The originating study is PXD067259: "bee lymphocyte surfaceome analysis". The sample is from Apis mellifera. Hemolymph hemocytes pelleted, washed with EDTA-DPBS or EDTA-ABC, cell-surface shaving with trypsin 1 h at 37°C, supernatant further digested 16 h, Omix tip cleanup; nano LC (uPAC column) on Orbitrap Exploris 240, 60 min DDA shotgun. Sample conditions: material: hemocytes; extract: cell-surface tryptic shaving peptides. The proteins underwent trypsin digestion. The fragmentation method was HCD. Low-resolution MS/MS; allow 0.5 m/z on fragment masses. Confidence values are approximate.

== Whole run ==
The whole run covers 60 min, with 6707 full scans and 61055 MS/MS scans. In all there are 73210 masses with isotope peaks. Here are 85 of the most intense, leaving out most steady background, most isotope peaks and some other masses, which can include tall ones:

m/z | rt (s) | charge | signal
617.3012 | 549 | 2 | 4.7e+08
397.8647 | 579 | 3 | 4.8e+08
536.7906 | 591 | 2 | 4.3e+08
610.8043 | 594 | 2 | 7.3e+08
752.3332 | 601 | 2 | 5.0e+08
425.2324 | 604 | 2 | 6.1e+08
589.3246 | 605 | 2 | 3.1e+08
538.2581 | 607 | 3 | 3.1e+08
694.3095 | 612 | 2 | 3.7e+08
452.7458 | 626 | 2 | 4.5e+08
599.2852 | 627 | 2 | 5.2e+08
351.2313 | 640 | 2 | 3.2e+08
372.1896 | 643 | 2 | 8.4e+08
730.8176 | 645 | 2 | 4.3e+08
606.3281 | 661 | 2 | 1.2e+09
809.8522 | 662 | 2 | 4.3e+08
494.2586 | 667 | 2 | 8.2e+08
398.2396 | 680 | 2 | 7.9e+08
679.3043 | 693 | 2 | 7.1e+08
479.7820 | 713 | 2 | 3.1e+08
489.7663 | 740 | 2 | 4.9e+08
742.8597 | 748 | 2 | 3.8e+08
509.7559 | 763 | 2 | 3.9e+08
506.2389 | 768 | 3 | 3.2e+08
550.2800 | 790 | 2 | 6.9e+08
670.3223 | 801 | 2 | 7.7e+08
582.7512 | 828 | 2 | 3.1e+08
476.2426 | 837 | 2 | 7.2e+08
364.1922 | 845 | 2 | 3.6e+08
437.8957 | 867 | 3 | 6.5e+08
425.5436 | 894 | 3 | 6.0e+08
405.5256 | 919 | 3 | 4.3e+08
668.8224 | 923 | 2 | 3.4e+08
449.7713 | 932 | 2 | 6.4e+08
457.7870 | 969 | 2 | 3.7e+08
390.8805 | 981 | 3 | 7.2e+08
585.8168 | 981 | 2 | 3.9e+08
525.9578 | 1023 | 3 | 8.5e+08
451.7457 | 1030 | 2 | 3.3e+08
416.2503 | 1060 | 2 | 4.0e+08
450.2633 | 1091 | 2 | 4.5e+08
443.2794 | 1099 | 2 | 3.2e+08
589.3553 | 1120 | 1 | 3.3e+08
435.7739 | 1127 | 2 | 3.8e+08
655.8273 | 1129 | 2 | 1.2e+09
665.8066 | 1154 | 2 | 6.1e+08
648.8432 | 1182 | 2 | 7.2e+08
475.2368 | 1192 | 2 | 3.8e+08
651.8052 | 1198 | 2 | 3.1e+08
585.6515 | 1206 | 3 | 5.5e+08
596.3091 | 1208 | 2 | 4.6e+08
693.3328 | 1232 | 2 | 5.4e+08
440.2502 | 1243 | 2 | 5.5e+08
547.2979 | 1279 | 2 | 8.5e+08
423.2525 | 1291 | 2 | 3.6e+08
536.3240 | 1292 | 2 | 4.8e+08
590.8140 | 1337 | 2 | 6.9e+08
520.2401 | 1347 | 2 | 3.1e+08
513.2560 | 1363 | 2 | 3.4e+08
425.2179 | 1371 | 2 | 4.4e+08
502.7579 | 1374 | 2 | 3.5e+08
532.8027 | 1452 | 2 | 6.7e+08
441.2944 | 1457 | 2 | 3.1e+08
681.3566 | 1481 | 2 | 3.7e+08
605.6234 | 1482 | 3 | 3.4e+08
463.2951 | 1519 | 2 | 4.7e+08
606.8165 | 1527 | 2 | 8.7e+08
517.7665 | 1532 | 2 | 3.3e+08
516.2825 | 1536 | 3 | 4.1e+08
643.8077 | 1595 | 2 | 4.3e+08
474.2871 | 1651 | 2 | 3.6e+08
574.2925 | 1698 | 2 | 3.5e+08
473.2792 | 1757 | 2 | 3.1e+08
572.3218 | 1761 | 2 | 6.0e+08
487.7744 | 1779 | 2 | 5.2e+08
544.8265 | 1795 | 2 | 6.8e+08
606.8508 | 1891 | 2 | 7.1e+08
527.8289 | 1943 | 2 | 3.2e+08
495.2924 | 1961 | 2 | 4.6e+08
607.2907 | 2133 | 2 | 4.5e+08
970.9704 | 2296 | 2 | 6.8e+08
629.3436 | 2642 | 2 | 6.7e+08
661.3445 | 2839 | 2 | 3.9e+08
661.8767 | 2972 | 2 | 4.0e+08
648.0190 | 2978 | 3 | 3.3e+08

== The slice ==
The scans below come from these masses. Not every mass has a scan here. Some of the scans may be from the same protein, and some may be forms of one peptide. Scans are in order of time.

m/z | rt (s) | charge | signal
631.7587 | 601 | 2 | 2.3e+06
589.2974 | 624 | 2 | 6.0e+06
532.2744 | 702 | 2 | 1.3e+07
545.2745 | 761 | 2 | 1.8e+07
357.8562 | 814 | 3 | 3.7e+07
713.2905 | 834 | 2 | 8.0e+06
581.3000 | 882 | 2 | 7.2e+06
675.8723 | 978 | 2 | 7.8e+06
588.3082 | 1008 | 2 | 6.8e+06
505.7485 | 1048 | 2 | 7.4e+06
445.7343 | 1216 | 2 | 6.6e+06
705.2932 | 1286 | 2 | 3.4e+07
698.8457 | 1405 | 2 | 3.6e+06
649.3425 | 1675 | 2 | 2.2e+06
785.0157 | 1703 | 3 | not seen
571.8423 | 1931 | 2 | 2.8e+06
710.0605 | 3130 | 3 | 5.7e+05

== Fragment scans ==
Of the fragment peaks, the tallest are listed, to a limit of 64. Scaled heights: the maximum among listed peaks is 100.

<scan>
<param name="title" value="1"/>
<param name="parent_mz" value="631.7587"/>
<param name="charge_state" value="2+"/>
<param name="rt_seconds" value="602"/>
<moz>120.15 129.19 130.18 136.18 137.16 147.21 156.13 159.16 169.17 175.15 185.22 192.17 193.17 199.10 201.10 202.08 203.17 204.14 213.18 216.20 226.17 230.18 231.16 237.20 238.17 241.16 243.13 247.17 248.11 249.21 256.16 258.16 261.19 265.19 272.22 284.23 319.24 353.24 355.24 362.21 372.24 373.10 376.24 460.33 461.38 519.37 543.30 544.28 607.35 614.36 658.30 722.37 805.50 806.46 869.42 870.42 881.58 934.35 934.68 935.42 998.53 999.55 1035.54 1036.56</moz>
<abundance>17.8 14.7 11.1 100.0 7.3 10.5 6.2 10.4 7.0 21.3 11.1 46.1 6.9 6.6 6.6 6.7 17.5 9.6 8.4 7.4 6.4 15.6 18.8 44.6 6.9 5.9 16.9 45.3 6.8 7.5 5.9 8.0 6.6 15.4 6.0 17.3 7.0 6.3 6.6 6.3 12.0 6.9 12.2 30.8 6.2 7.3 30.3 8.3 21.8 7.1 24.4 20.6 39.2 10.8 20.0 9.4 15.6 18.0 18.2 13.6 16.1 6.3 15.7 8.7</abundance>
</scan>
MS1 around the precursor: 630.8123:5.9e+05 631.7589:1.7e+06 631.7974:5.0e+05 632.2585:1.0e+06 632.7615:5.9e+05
Putative IDs:
  YTEFDM(+15.99)GNNR | very high, 99%
Labelled peaks:
ion	m/z
b2-H2O	247.17
a2	237.20
y4	460.33
y5	607.35
y1	175.15
y6	722.37
y7	869.42
Imm-F	120.15
y8	998.53
b2	265.19
b3-H2O	376.24
y7+i	870.42
y8+i	999.55
y4+i	461.38
y2-NH3	272.22

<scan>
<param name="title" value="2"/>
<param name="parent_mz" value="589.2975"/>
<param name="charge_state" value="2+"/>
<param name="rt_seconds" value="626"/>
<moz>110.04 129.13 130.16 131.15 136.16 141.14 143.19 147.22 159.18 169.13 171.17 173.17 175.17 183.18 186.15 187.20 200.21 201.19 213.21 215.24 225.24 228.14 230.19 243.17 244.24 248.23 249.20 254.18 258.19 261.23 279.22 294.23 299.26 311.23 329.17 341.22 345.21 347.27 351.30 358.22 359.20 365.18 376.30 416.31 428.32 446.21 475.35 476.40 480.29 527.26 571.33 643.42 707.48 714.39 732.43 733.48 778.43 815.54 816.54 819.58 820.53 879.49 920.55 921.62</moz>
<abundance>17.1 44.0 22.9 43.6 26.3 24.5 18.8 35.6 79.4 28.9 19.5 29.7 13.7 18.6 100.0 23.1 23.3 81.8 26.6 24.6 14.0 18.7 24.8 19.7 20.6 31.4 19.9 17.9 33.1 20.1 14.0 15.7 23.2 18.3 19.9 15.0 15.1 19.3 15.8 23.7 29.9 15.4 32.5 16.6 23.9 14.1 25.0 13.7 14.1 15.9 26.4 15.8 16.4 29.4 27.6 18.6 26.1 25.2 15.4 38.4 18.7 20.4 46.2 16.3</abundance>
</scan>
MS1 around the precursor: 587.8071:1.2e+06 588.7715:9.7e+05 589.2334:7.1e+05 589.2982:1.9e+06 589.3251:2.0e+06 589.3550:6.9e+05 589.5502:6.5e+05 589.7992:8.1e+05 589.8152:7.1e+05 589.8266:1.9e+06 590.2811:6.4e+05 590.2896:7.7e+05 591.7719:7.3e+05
Putative IDs:
  ANLTAVQEGM(+15.99)K | very high, 99%
Labelled peaks:
ion	m/z
b2	186.15
y1-H2O	129.13
y1	147.22
b2-NH3	169.13
y7	778.43
b3	299.26
y8	879.49
y6	707.48
y3	351.30
y2	294.23
y4	480.29

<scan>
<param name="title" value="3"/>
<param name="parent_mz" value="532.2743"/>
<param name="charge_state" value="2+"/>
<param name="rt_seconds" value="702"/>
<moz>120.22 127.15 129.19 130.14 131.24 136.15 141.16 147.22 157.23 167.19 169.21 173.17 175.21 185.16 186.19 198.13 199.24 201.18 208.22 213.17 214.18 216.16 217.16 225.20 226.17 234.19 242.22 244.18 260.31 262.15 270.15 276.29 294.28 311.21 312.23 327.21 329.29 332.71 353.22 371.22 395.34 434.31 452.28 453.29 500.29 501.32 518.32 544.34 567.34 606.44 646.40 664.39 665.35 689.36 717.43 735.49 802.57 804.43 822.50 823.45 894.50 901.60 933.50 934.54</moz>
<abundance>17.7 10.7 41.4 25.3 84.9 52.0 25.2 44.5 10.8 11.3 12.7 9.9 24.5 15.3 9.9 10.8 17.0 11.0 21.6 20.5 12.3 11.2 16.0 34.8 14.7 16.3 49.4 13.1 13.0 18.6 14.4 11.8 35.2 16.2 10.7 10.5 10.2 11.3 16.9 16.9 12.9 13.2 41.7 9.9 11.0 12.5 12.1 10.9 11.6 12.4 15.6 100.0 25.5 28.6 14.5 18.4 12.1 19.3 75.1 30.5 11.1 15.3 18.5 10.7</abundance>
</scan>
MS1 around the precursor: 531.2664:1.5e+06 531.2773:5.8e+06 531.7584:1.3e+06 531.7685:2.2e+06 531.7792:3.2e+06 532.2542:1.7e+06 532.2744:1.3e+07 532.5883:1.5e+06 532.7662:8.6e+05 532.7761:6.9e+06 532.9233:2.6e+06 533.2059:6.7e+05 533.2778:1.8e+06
Putative IDs:
  LQSAPDGTFK | very high, 99%
Labelled peaks:
ion	m/z
y6	664.39
y8	822.50
b2	242.22
y1	147.22
y4	452.28
y1-H2O	129.19
y2	294.28
b2-NH3	225.20
y8+i	823.45
y6+i	665.35
y8-H2O	804.43
y9-NH3	933.50
y7	735.49
Imm-F	120.22
b3-H2O	311.21
y6-H2O	646.40
y7-H2O	717.43
y4-H2O	434.31
y3	395.34
y2-H2O	276.29
y5	567.34
y6^2	332.71
y9-NH3+i	934.54
b3	329.29
y4+i	453.29

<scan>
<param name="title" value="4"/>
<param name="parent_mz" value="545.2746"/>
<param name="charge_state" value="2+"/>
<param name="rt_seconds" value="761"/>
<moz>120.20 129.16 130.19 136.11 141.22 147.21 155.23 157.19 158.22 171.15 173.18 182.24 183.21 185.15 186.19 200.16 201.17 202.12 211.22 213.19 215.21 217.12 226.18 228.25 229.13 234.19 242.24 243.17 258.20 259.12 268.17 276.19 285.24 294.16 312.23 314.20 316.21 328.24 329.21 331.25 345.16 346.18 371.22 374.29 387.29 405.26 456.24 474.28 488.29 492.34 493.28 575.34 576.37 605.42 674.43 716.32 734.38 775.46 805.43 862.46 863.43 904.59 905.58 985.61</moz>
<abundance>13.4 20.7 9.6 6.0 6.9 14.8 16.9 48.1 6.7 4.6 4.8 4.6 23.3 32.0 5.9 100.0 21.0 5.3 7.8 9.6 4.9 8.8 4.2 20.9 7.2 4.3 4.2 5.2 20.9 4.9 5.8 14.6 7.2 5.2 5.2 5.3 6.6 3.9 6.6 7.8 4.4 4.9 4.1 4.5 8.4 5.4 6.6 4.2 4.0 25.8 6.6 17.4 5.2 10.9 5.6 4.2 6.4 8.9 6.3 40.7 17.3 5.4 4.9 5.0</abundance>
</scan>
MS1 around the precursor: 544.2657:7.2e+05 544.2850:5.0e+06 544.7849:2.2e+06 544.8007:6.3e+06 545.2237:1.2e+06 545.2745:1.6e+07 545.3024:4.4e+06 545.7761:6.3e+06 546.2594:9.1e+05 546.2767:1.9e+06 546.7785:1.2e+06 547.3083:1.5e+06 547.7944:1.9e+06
Putative IDs:
  NLGAEISEEK | very high, 99%
Labelled peaks:
ion	m/z
a2	200.16
y8	862.46
y4	492.34
b2	228.25
y2-H2O	258.20
y1-H2O	129.16
y8+i	863.43
y1	147.21
y2	276.19
y5	605.42
y3-H2O	387.29
b2-NH3	211.22
b3	285.24
y4+i	493.28
y6	734.38
y7	805.43
b3-NH3	268.17
y3	405.26
y4-H2O	474.28
y9^2	488.29
a4	328.24

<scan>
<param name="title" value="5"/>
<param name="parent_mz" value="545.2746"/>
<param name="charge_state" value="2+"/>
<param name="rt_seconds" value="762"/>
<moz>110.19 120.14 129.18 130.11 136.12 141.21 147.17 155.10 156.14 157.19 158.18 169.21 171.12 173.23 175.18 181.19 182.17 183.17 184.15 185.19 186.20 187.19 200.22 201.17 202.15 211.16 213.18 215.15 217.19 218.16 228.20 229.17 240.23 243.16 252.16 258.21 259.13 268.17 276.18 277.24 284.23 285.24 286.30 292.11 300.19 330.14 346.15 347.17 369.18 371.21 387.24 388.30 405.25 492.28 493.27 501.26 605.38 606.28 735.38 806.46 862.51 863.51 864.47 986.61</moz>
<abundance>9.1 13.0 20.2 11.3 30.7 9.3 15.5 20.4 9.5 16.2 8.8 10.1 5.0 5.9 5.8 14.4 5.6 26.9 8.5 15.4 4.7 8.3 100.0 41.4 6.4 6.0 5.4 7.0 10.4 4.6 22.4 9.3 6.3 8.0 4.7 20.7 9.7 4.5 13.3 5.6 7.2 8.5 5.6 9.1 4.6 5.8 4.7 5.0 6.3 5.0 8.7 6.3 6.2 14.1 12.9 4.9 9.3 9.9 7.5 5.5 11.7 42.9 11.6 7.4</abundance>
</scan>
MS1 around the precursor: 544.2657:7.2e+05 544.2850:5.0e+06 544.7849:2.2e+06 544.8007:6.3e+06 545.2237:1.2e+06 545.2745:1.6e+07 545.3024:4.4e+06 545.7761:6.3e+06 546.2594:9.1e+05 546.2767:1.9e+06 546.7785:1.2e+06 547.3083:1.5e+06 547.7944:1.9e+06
The same precursor as scan 4 and at about the same time. The peaks in common include that scan's b2, b3, y1, y2, y3, y4, y5 and y8.
Putative IDs:
  NLGAEISEEK | very high, 99%
Labelled peaks:
ion	m/z
a2	200.22
b2	228.20
y2-H2O	258.21
y1-H2O	129.18
y1	147.17
y4	492.28
y2	276.18
y8	862.51
y5	605.38
y3-H2O	387.24
b3	285.24
y3	405.25
b2-NH3	211.16
b3-NH3	268.17

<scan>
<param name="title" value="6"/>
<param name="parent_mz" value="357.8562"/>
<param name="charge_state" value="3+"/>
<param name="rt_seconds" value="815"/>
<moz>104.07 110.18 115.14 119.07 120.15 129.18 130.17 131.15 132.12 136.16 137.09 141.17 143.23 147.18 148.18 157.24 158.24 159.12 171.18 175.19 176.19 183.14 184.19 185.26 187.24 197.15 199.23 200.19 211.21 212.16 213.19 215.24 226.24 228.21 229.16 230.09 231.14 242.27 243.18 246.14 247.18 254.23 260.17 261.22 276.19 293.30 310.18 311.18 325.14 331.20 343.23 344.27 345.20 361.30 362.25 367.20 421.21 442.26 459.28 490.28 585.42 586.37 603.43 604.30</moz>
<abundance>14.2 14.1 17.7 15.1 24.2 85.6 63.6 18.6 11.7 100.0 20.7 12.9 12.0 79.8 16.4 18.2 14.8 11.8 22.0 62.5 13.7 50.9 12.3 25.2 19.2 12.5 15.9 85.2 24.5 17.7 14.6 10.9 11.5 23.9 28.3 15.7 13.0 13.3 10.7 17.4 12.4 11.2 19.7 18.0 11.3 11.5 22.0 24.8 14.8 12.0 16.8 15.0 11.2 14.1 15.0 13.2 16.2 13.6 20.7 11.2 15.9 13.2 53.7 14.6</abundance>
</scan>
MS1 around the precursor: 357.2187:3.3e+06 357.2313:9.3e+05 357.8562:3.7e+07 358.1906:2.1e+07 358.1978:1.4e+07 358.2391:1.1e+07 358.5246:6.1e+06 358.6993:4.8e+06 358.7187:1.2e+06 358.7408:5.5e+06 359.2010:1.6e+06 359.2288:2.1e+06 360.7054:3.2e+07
Putative IDs: no reliable match

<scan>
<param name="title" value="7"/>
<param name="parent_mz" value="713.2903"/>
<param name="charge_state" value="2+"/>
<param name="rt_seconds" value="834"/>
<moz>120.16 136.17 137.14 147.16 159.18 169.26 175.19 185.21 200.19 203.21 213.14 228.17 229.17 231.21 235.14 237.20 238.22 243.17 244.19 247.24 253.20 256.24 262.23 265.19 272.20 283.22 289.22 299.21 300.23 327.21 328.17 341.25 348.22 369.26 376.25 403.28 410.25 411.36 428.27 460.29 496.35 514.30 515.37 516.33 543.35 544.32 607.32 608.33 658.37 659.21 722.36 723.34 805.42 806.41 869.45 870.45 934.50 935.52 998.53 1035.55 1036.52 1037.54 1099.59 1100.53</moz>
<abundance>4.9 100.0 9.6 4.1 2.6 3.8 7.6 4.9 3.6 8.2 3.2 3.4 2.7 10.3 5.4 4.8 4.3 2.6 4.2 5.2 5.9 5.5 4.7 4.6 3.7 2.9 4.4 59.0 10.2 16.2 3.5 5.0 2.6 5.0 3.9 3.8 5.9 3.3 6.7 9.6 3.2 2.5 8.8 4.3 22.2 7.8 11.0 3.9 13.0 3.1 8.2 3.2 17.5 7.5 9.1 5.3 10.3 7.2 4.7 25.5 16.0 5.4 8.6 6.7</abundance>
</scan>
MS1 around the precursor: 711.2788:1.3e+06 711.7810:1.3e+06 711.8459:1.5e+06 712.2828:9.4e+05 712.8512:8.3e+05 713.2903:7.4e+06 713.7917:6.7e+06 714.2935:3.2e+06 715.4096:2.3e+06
Against scan 1, this peptide measures about 163.06 Da heavier. Shared peaks include that scan's y1, y4, y5, y6, y7 and y8. Moved by the same mass: that scan's b2 to 428.27 (b3 here).
Putative IDs:
  YYTEFDM(+15.99)GNNR | very high, 99%
Labelled peaks:
ion	m/z
a2	299.21
b2	327.21
y5	607.32
y4	460.29
y7	869.45
y9	1099.59
y6	722.36
y1	175.19
b3	428.27
y9+i	1100.53
b3-H2O	410.25
y7+i	870.45
Imm-F	120.16
y8	998.53
y2	289.22
y5+i	608.33
y3	403.28
y2-NH3	272.20
y6+i	723.34

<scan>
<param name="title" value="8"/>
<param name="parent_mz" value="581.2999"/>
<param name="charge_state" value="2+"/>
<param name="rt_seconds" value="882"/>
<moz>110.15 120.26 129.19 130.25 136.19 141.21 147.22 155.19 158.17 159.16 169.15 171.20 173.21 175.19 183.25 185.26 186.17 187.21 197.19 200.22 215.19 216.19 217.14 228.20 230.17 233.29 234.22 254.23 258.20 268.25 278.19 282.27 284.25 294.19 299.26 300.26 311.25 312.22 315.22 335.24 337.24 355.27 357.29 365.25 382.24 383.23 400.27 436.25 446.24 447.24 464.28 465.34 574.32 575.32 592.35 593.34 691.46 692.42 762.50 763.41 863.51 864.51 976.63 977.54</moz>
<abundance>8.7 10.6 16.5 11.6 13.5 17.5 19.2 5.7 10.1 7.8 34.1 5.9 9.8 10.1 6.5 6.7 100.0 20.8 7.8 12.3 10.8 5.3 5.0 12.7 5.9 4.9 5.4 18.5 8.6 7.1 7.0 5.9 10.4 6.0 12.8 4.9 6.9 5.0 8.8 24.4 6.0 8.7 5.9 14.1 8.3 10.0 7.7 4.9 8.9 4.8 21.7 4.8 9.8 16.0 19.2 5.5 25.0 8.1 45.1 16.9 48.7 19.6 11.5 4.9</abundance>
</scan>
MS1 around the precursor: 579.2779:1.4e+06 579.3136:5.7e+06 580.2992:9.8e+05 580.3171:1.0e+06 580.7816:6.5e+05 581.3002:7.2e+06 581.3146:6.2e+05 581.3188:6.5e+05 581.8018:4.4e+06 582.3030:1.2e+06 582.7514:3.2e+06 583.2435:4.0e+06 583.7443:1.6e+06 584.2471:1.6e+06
Relative to scan 2, this peptide measures about 16.00 Da lighter. Shared peaks include scan 2's b2, b3 and y1. Shifted by that mass: that scan's y2 to 278.19, y3 to 335.24, y4 to 464.28, y6 to 691.46, y7 to 762.50.
Putative IDs:
  ANLTAVQEGMK | very high, 99%
Labelled peaks:
ion	m/z
b2	186.17
y8	863.51
y7	762.50
b2-NH3	169.15
y6	691.46
y3	335.24
y4	464.28
y8+i	864.51
y1	147.22
y5	592.35
y7+i	763.41
y1-H2O	129.19
y5-NH3	575.32
b3	299.26
y9	976.63
a2	158.17
b4-NH3	383.23
y5-H2O	574.32
y4-H2O	446.24
b4-H2O	382.24
y6+i	692.42
b4	400.27
y2	278.19
y6-H2O^2	337.24
b3-NH3	282.27
y5+i	593.34
y9+i	977.54
y4+i	465.34

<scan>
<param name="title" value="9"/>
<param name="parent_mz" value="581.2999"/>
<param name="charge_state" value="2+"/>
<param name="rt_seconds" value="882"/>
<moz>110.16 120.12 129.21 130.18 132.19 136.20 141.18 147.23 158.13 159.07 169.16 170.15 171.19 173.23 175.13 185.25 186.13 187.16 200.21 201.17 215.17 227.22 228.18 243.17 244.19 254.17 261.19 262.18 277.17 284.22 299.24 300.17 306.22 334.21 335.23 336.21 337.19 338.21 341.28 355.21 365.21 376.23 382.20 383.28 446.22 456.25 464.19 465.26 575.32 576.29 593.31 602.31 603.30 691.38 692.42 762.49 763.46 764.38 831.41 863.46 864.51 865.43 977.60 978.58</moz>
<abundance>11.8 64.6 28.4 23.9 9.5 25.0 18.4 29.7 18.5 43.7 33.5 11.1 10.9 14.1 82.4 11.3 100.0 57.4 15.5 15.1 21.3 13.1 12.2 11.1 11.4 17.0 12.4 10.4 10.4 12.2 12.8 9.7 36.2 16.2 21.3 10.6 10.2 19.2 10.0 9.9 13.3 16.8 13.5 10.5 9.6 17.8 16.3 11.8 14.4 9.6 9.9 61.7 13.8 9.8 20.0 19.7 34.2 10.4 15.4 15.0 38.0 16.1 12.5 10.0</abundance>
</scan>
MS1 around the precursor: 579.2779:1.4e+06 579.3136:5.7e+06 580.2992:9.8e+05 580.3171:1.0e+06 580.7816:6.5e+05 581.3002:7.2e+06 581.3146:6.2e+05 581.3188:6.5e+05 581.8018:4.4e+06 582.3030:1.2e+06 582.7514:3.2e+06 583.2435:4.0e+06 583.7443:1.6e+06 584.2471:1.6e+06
The same precursor as scan 8 and at about the same time. The peaks in common include that scan's b2, b3, y1, y3, y4, y6, y7 and y8.
Putative IDs:
  ANLTAVQEGMK | very high, 99%
Labelled peaks:
ion	m/z
b2	186.13
b2-NH3	169.16
y1	147.23
y1-H2O	129.21
y3	335.23
y7	762.49
a2	158.13
y4	464.19
y8	863.46
y5-NH3	575.32
b4-H2O	382.20
b3	299.24
y2-NH3	261.19
y6	691.38
y4-H2O	446.22

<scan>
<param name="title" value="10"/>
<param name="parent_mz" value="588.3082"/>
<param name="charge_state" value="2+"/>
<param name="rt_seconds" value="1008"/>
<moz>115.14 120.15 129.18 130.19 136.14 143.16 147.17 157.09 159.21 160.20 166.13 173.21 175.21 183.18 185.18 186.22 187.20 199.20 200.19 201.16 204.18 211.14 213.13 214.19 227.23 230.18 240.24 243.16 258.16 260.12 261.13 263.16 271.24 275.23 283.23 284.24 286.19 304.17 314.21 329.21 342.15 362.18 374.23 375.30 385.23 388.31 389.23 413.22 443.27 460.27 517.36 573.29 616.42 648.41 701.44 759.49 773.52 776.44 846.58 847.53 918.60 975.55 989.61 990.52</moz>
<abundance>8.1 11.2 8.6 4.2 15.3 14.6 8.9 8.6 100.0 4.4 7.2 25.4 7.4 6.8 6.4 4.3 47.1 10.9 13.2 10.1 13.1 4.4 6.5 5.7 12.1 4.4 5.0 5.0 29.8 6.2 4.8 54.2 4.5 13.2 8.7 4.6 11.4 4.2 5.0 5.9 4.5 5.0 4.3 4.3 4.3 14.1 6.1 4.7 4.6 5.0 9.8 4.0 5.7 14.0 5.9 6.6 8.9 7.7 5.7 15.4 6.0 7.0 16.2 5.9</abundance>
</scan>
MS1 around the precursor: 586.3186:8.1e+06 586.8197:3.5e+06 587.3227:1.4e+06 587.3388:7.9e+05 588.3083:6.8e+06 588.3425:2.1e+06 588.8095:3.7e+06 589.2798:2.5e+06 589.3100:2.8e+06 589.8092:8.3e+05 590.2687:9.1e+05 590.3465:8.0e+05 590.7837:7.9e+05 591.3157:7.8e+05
Putative IDs:
  SVAAAQMELAGK | very high, 99%
Labelled peaks:
ion	m/z
a2	159.21
b2	187.20
b3	258.16
y10	989.61
y8	847.53
y4	388.31
y6	648.41
y3	275.23
y2	204.18
y5	517.36
y1	147.17
y1-H2O	129.18
y7	776.44
y7-NH3	759.49
y9	918.60
b4	329.21
y10+i	990.52
b3-H2O	240.24
a3	230.18

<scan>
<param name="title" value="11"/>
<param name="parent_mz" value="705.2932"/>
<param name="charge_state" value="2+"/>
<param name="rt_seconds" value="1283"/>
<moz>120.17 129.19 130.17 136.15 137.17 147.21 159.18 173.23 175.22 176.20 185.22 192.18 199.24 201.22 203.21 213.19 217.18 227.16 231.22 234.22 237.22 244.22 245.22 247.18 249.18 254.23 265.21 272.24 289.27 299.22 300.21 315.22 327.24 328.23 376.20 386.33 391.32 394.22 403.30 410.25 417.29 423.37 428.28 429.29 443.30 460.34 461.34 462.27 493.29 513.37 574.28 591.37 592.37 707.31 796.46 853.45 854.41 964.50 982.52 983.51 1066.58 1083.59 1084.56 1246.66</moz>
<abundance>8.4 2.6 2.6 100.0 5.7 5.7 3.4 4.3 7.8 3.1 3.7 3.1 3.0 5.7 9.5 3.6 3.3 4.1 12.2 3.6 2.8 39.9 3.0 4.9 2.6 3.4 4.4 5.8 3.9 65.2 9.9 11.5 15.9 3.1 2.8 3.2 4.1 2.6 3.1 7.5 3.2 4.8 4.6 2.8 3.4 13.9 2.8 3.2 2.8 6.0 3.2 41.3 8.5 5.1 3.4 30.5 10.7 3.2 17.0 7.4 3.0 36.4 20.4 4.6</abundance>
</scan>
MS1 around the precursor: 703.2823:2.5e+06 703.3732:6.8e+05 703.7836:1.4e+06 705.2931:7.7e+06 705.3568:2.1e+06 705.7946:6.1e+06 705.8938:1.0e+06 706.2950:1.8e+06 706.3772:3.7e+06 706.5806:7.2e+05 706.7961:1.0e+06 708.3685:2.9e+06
Against scan 7, the neutral mass is about 15.99 Da lighter. Recurring here: that scan's b2, b3, y1, y2, y3 and y4. Shifted by that mass: that scan's y5 to 591.37, y7 to 853.45, y8 to 982.52, y9 to 1083.59.
Putative IDs:
  YYTEFDMGNNR | very high, 99%
Labelled peaks:
ion	m/z
a2	299.22
y5	591.37
y9	1083.59
y7	853.45
y9+i	1084.56
y8	982.52
b2	327.24
y4	460.34
y7+i	854.41
y5+i	592.37
Imm-F	120.17
y1	175.22
b3-H2O	410.25
y8+i	983.51
y2-NH3	272.24
y10	1246.66
b3	428.28
y2	289.27
y4-NH3	443.30
y8-H2O	964.50
y5-NH3	574.28
y3-NH3	386.33
y3	403.30
y9-NH3	1066.58
y4+i	461.34

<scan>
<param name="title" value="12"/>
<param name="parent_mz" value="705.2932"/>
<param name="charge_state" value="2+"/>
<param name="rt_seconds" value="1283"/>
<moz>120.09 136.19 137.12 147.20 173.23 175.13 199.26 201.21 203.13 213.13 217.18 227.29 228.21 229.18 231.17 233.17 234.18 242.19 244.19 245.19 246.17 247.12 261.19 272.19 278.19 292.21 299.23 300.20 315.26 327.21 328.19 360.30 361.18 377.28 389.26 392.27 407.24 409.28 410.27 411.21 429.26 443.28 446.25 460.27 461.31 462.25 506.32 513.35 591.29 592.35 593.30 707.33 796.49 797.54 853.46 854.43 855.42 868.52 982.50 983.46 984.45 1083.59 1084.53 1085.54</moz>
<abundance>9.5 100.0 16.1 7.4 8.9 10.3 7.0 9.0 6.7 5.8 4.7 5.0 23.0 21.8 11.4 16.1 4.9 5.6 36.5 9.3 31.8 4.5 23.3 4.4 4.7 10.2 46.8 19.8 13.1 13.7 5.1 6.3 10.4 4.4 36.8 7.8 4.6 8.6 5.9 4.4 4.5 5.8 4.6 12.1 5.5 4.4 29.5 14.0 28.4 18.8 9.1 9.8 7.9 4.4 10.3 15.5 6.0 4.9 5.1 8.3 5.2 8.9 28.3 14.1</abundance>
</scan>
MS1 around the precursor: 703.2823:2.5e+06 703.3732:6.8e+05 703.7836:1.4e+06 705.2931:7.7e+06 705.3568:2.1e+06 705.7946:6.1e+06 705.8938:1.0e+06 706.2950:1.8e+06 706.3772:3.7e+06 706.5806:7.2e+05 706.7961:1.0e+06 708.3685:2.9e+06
Same precursor as scan 11 and at about the same time. Shared peaks include that scan's b2, y1, y4, y5, y7, y8 and y9.
Putative IDs:
  YYTEFDMGNNR | very high, 99%
Labelled peaks:
ion	m/z
a2	299.23
y5	591.29
b2	327.21
y4	460.27
y1	175.13
y7	853.46
Imm-F	120.09
y9	1083.59
y4-NH3	443.28
y8	982.50
y2-NH3	272.19

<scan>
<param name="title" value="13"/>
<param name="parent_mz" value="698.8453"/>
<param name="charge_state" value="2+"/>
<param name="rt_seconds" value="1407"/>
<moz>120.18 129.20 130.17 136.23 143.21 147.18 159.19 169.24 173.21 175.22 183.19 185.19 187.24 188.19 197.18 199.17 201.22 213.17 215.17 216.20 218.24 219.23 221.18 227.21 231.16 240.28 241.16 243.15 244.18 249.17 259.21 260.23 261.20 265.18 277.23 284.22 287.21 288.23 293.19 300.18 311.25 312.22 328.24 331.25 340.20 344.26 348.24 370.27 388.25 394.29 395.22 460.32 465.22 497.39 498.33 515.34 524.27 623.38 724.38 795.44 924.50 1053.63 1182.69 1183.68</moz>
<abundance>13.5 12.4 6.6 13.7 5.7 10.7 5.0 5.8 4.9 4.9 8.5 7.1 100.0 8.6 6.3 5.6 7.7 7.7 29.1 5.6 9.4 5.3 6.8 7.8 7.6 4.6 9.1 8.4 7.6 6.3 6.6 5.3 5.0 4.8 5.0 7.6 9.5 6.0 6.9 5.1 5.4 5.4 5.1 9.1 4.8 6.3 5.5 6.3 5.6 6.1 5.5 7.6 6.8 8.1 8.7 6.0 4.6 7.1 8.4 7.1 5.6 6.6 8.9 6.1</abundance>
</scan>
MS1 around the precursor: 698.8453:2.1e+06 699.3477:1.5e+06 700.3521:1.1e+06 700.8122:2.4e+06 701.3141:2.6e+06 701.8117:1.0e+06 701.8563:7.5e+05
Putative IDs:
  TLEEEATYEIAK | very high, 99%
Labelled peaks:
ion	m/z
a2	187.24
b2	215.17
Imm-Y	136.23
y1-H2O	129.20
y1	147.18
y2	218.24
y3	331.25
y10	1182.69
y6	724.38
y2-NH3	201.22
y4	460.32
y5	623.38
y7	795.44
y9	1053.63
b2-H2O	197.18
b3	344.26
y10+i	1183.68
y8	924.50

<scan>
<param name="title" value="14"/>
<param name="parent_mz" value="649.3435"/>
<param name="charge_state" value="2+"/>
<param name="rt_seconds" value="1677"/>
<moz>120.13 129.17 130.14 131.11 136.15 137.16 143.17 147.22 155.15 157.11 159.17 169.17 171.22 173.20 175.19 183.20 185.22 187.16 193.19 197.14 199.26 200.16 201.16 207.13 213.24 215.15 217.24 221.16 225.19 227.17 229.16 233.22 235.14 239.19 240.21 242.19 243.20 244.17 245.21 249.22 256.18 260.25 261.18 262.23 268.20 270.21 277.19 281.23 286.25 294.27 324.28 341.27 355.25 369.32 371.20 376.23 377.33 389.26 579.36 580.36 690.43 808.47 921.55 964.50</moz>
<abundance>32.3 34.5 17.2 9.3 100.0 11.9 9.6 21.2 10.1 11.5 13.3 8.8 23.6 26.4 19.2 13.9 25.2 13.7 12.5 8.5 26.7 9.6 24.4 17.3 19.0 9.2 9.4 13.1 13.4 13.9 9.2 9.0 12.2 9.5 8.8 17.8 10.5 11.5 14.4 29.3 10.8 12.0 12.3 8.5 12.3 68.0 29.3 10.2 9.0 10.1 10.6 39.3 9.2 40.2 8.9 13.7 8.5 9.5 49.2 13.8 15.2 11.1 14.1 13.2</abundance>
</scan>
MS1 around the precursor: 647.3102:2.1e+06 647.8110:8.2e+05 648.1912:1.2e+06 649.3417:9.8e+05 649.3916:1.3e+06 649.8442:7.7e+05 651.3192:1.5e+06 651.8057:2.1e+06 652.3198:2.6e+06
Putative IDs:
  LGYGSIQPSTFK | high, 90%
Labelled peaks:
ion	m/z
Imm-Y	136.15
y5	579.36
y1-H2O	129.17
Imm-F	120.13
y2-NH3	277.19
b2	171.22
y1	147.22
y6-NH3	690.43
y5+i	580.36
y9	964.50
y2	294.27
a2	143.17

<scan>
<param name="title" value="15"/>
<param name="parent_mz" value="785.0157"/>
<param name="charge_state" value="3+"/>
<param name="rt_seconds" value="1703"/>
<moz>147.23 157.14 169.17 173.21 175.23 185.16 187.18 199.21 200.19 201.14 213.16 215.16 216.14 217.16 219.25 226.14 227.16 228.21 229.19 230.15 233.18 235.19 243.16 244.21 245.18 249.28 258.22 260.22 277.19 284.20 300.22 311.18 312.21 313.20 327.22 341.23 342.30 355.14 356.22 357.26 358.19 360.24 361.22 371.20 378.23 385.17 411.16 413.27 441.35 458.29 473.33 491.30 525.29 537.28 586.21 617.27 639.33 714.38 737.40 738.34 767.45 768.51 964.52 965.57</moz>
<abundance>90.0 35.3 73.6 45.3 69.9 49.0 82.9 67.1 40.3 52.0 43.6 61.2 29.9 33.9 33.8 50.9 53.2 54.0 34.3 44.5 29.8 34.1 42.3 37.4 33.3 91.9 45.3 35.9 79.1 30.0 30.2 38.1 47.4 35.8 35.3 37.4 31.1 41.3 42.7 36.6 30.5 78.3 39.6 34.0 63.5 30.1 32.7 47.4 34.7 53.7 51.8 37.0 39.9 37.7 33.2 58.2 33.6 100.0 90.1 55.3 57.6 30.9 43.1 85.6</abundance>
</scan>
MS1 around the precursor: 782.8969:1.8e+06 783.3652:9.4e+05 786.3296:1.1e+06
Putative IDs: unidentified

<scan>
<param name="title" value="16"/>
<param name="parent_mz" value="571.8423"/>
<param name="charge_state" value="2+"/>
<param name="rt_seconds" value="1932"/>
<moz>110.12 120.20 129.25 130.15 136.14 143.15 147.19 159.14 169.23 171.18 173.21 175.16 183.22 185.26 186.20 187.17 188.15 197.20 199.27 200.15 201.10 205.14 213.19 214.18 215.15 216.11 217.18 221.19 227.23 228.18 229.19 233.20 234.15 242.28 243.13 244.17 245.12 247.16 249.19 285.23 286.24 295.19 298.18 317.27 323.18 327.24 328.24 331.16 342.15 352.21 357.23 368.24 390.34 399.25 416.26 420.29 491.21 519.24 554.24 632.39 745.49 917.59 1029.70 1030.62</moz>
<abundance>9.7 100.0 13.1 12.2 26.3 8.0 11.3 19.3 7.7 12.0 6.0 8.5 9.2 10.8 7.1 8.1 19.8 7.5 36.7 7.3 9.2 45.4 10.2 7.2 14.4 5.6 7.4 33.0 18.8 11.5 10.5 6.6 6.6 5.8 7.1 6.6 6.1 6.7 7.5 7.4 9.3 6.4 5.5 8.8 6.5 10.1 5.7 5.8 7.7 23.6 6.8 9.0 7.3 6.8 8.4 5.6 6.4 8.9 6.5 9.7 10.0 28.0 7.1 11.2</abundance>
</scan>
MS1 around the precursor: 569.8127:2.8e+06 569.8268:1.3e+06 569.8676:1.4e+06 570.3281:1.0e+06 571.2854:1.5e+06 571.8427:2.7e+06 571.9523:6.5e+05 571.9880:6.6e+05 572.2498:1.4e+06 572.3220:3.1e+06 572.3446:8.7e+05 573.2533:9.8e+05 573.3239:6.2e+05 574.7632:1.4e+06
Putative IDs:
  IGNTDILVGIK | high, 90%
Labelled peaks:
ion	m/z
y1-H2O	129.25
b2	171.18
y1	147.19
b4-H2O	368.24
y3	317.27
y4	416.26
a2	143.15
b3	285.23
y10	1029.70
y2-NH3	243.13
y4-NH3	399.25
y2-H2O	242.28

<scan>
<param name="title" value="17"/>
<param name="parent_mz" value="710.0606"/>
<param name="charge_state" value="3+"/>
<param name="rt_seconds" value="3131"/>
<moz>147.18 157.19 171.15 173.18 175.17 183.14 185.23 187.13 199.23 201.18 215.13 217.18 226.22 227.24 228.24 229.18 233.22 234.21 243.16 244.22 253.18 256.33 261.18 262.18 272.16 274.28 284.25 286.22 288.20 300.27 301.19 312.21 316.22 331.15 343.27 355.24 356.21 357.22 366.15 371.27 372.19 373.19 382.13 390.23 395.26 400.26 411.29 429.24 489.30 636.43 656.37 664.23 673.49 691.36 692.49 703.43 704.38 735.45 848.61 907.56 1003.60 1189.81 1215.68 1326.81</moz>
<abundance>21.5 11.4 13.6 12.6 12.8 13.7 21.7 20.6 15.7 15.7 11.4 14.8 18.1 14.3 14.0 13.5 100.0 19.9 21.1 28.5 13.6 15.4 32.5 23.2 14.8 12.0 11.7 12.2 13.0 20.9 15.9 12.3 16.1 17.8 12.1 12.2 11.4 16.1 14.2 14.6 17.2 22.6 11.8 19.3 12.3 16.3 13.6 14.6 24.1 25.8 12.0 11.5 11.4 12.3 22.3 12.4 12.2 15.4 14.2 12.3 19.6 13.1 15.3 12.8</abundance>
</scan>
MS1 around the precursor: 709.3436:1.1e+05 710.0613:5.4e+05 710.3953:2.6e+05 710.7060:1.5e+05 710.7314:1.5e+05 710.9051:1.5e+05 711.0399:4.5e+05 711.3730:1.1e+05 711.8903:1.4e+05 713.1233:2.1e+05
Putative IDs:
  FLEGELIHDLLLVFVQDK | very high, 99%
Labelled peaks:
ion	m/z
a2	233.22
b2	261.18
y5	636.43
y4	489.30
y2	262.18
y3-NH3 or b3-NH3	373.19
y1	147.18
b2-H2O	243.16
y3 or b3	390.23
b3-H2O or y3-H2O	372.19
y6	735.45
b4-H2O	429.24
y7	848.61
y10	1189.81
y11	1326.81
y11^2	664.23

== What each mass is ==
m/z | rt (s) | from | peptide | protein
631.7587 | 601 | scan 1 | YTEFDM(+15.99)GNNR | Lysosomal aspartic protease (A0A7M7R743)
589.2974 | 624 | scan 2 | ANLTAVQEGM(+15.99)K | Eukaryotic translation initiation factor 3 subunit M (A0A7M7GTK4)
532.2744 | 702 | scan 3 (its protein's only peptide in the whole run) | LQSAPDGTFK | Congested-like trachea protein isoform X1 (A0A7M7LMF0) (rests on one peptide)
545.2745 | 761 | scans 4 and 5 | NLGAEISEEK | Eukaryotic translation initiation factor 3 subunit M (A0A7M7GTK4)
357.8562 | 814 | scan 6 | no label | -
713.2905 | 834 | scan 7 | YYTEFDM(+15.99)GNNR | Lysosomal aspartic protease (A0A7M7R743)
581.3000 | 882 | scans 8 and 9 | ANLTAVQEGMK | Eukaryotic translation initiation factor 3 subunit M (A0A7M7GTK4)
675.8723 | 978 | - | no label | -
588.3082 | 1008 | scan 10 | SVAAAQMELAGK | Eukaryotic translation initiation factor 3 subunit M (A0A7M7GTK4)
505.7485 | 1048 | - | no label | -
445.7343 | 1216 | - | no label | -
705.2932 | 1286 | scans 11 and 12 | YYTEFDMGNNR | Lysosomal aspartic protease (A0A7M7R743)
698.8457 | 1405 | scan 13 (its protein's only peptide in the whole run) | TLEEEATYEIAK | DNA ligase (A0A7M7GNE7) (rests on one peptide)
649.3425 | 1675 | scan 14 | LGYGSIQPSTFK | Ribosomal RNA-processing protein 42 (A0A7M7MNL6)
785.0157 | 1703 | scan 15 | no label | -
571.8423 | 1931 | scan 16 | IGNTDILVGIK | Ribosomal RNA-processing protein 42 (A0A7M7MNL6)
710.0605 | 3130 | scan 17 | FLEGELIHDLLLVFVQDK | Eukaryotic translation initiation factor 3 subunit M (A0A7M7GTK4)

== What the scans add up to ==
- Scans 1, 7, 11 and 12: 2 peptides of Lysosomal aspartic protease (409341, A0A7M7R743). These scans cover residues 368-378 of its 385 residues.
- Scans 2, 4, 5, 8, 9, 10 and 17: 4 peptides of Eukaryotic translation initiation factor 3 subunit M (409842, A0A7M7GTK4). These scans cover residues 25-34, 233-250 and 362-384 of its 391 residues.
- Scans 14 and 16: 2 peptides of Ribosomal RNA-processing protein 42 (LOC411836, A0A7M7MNL6). These scans cover residues 53-63 and 242-253 of its 290 residues.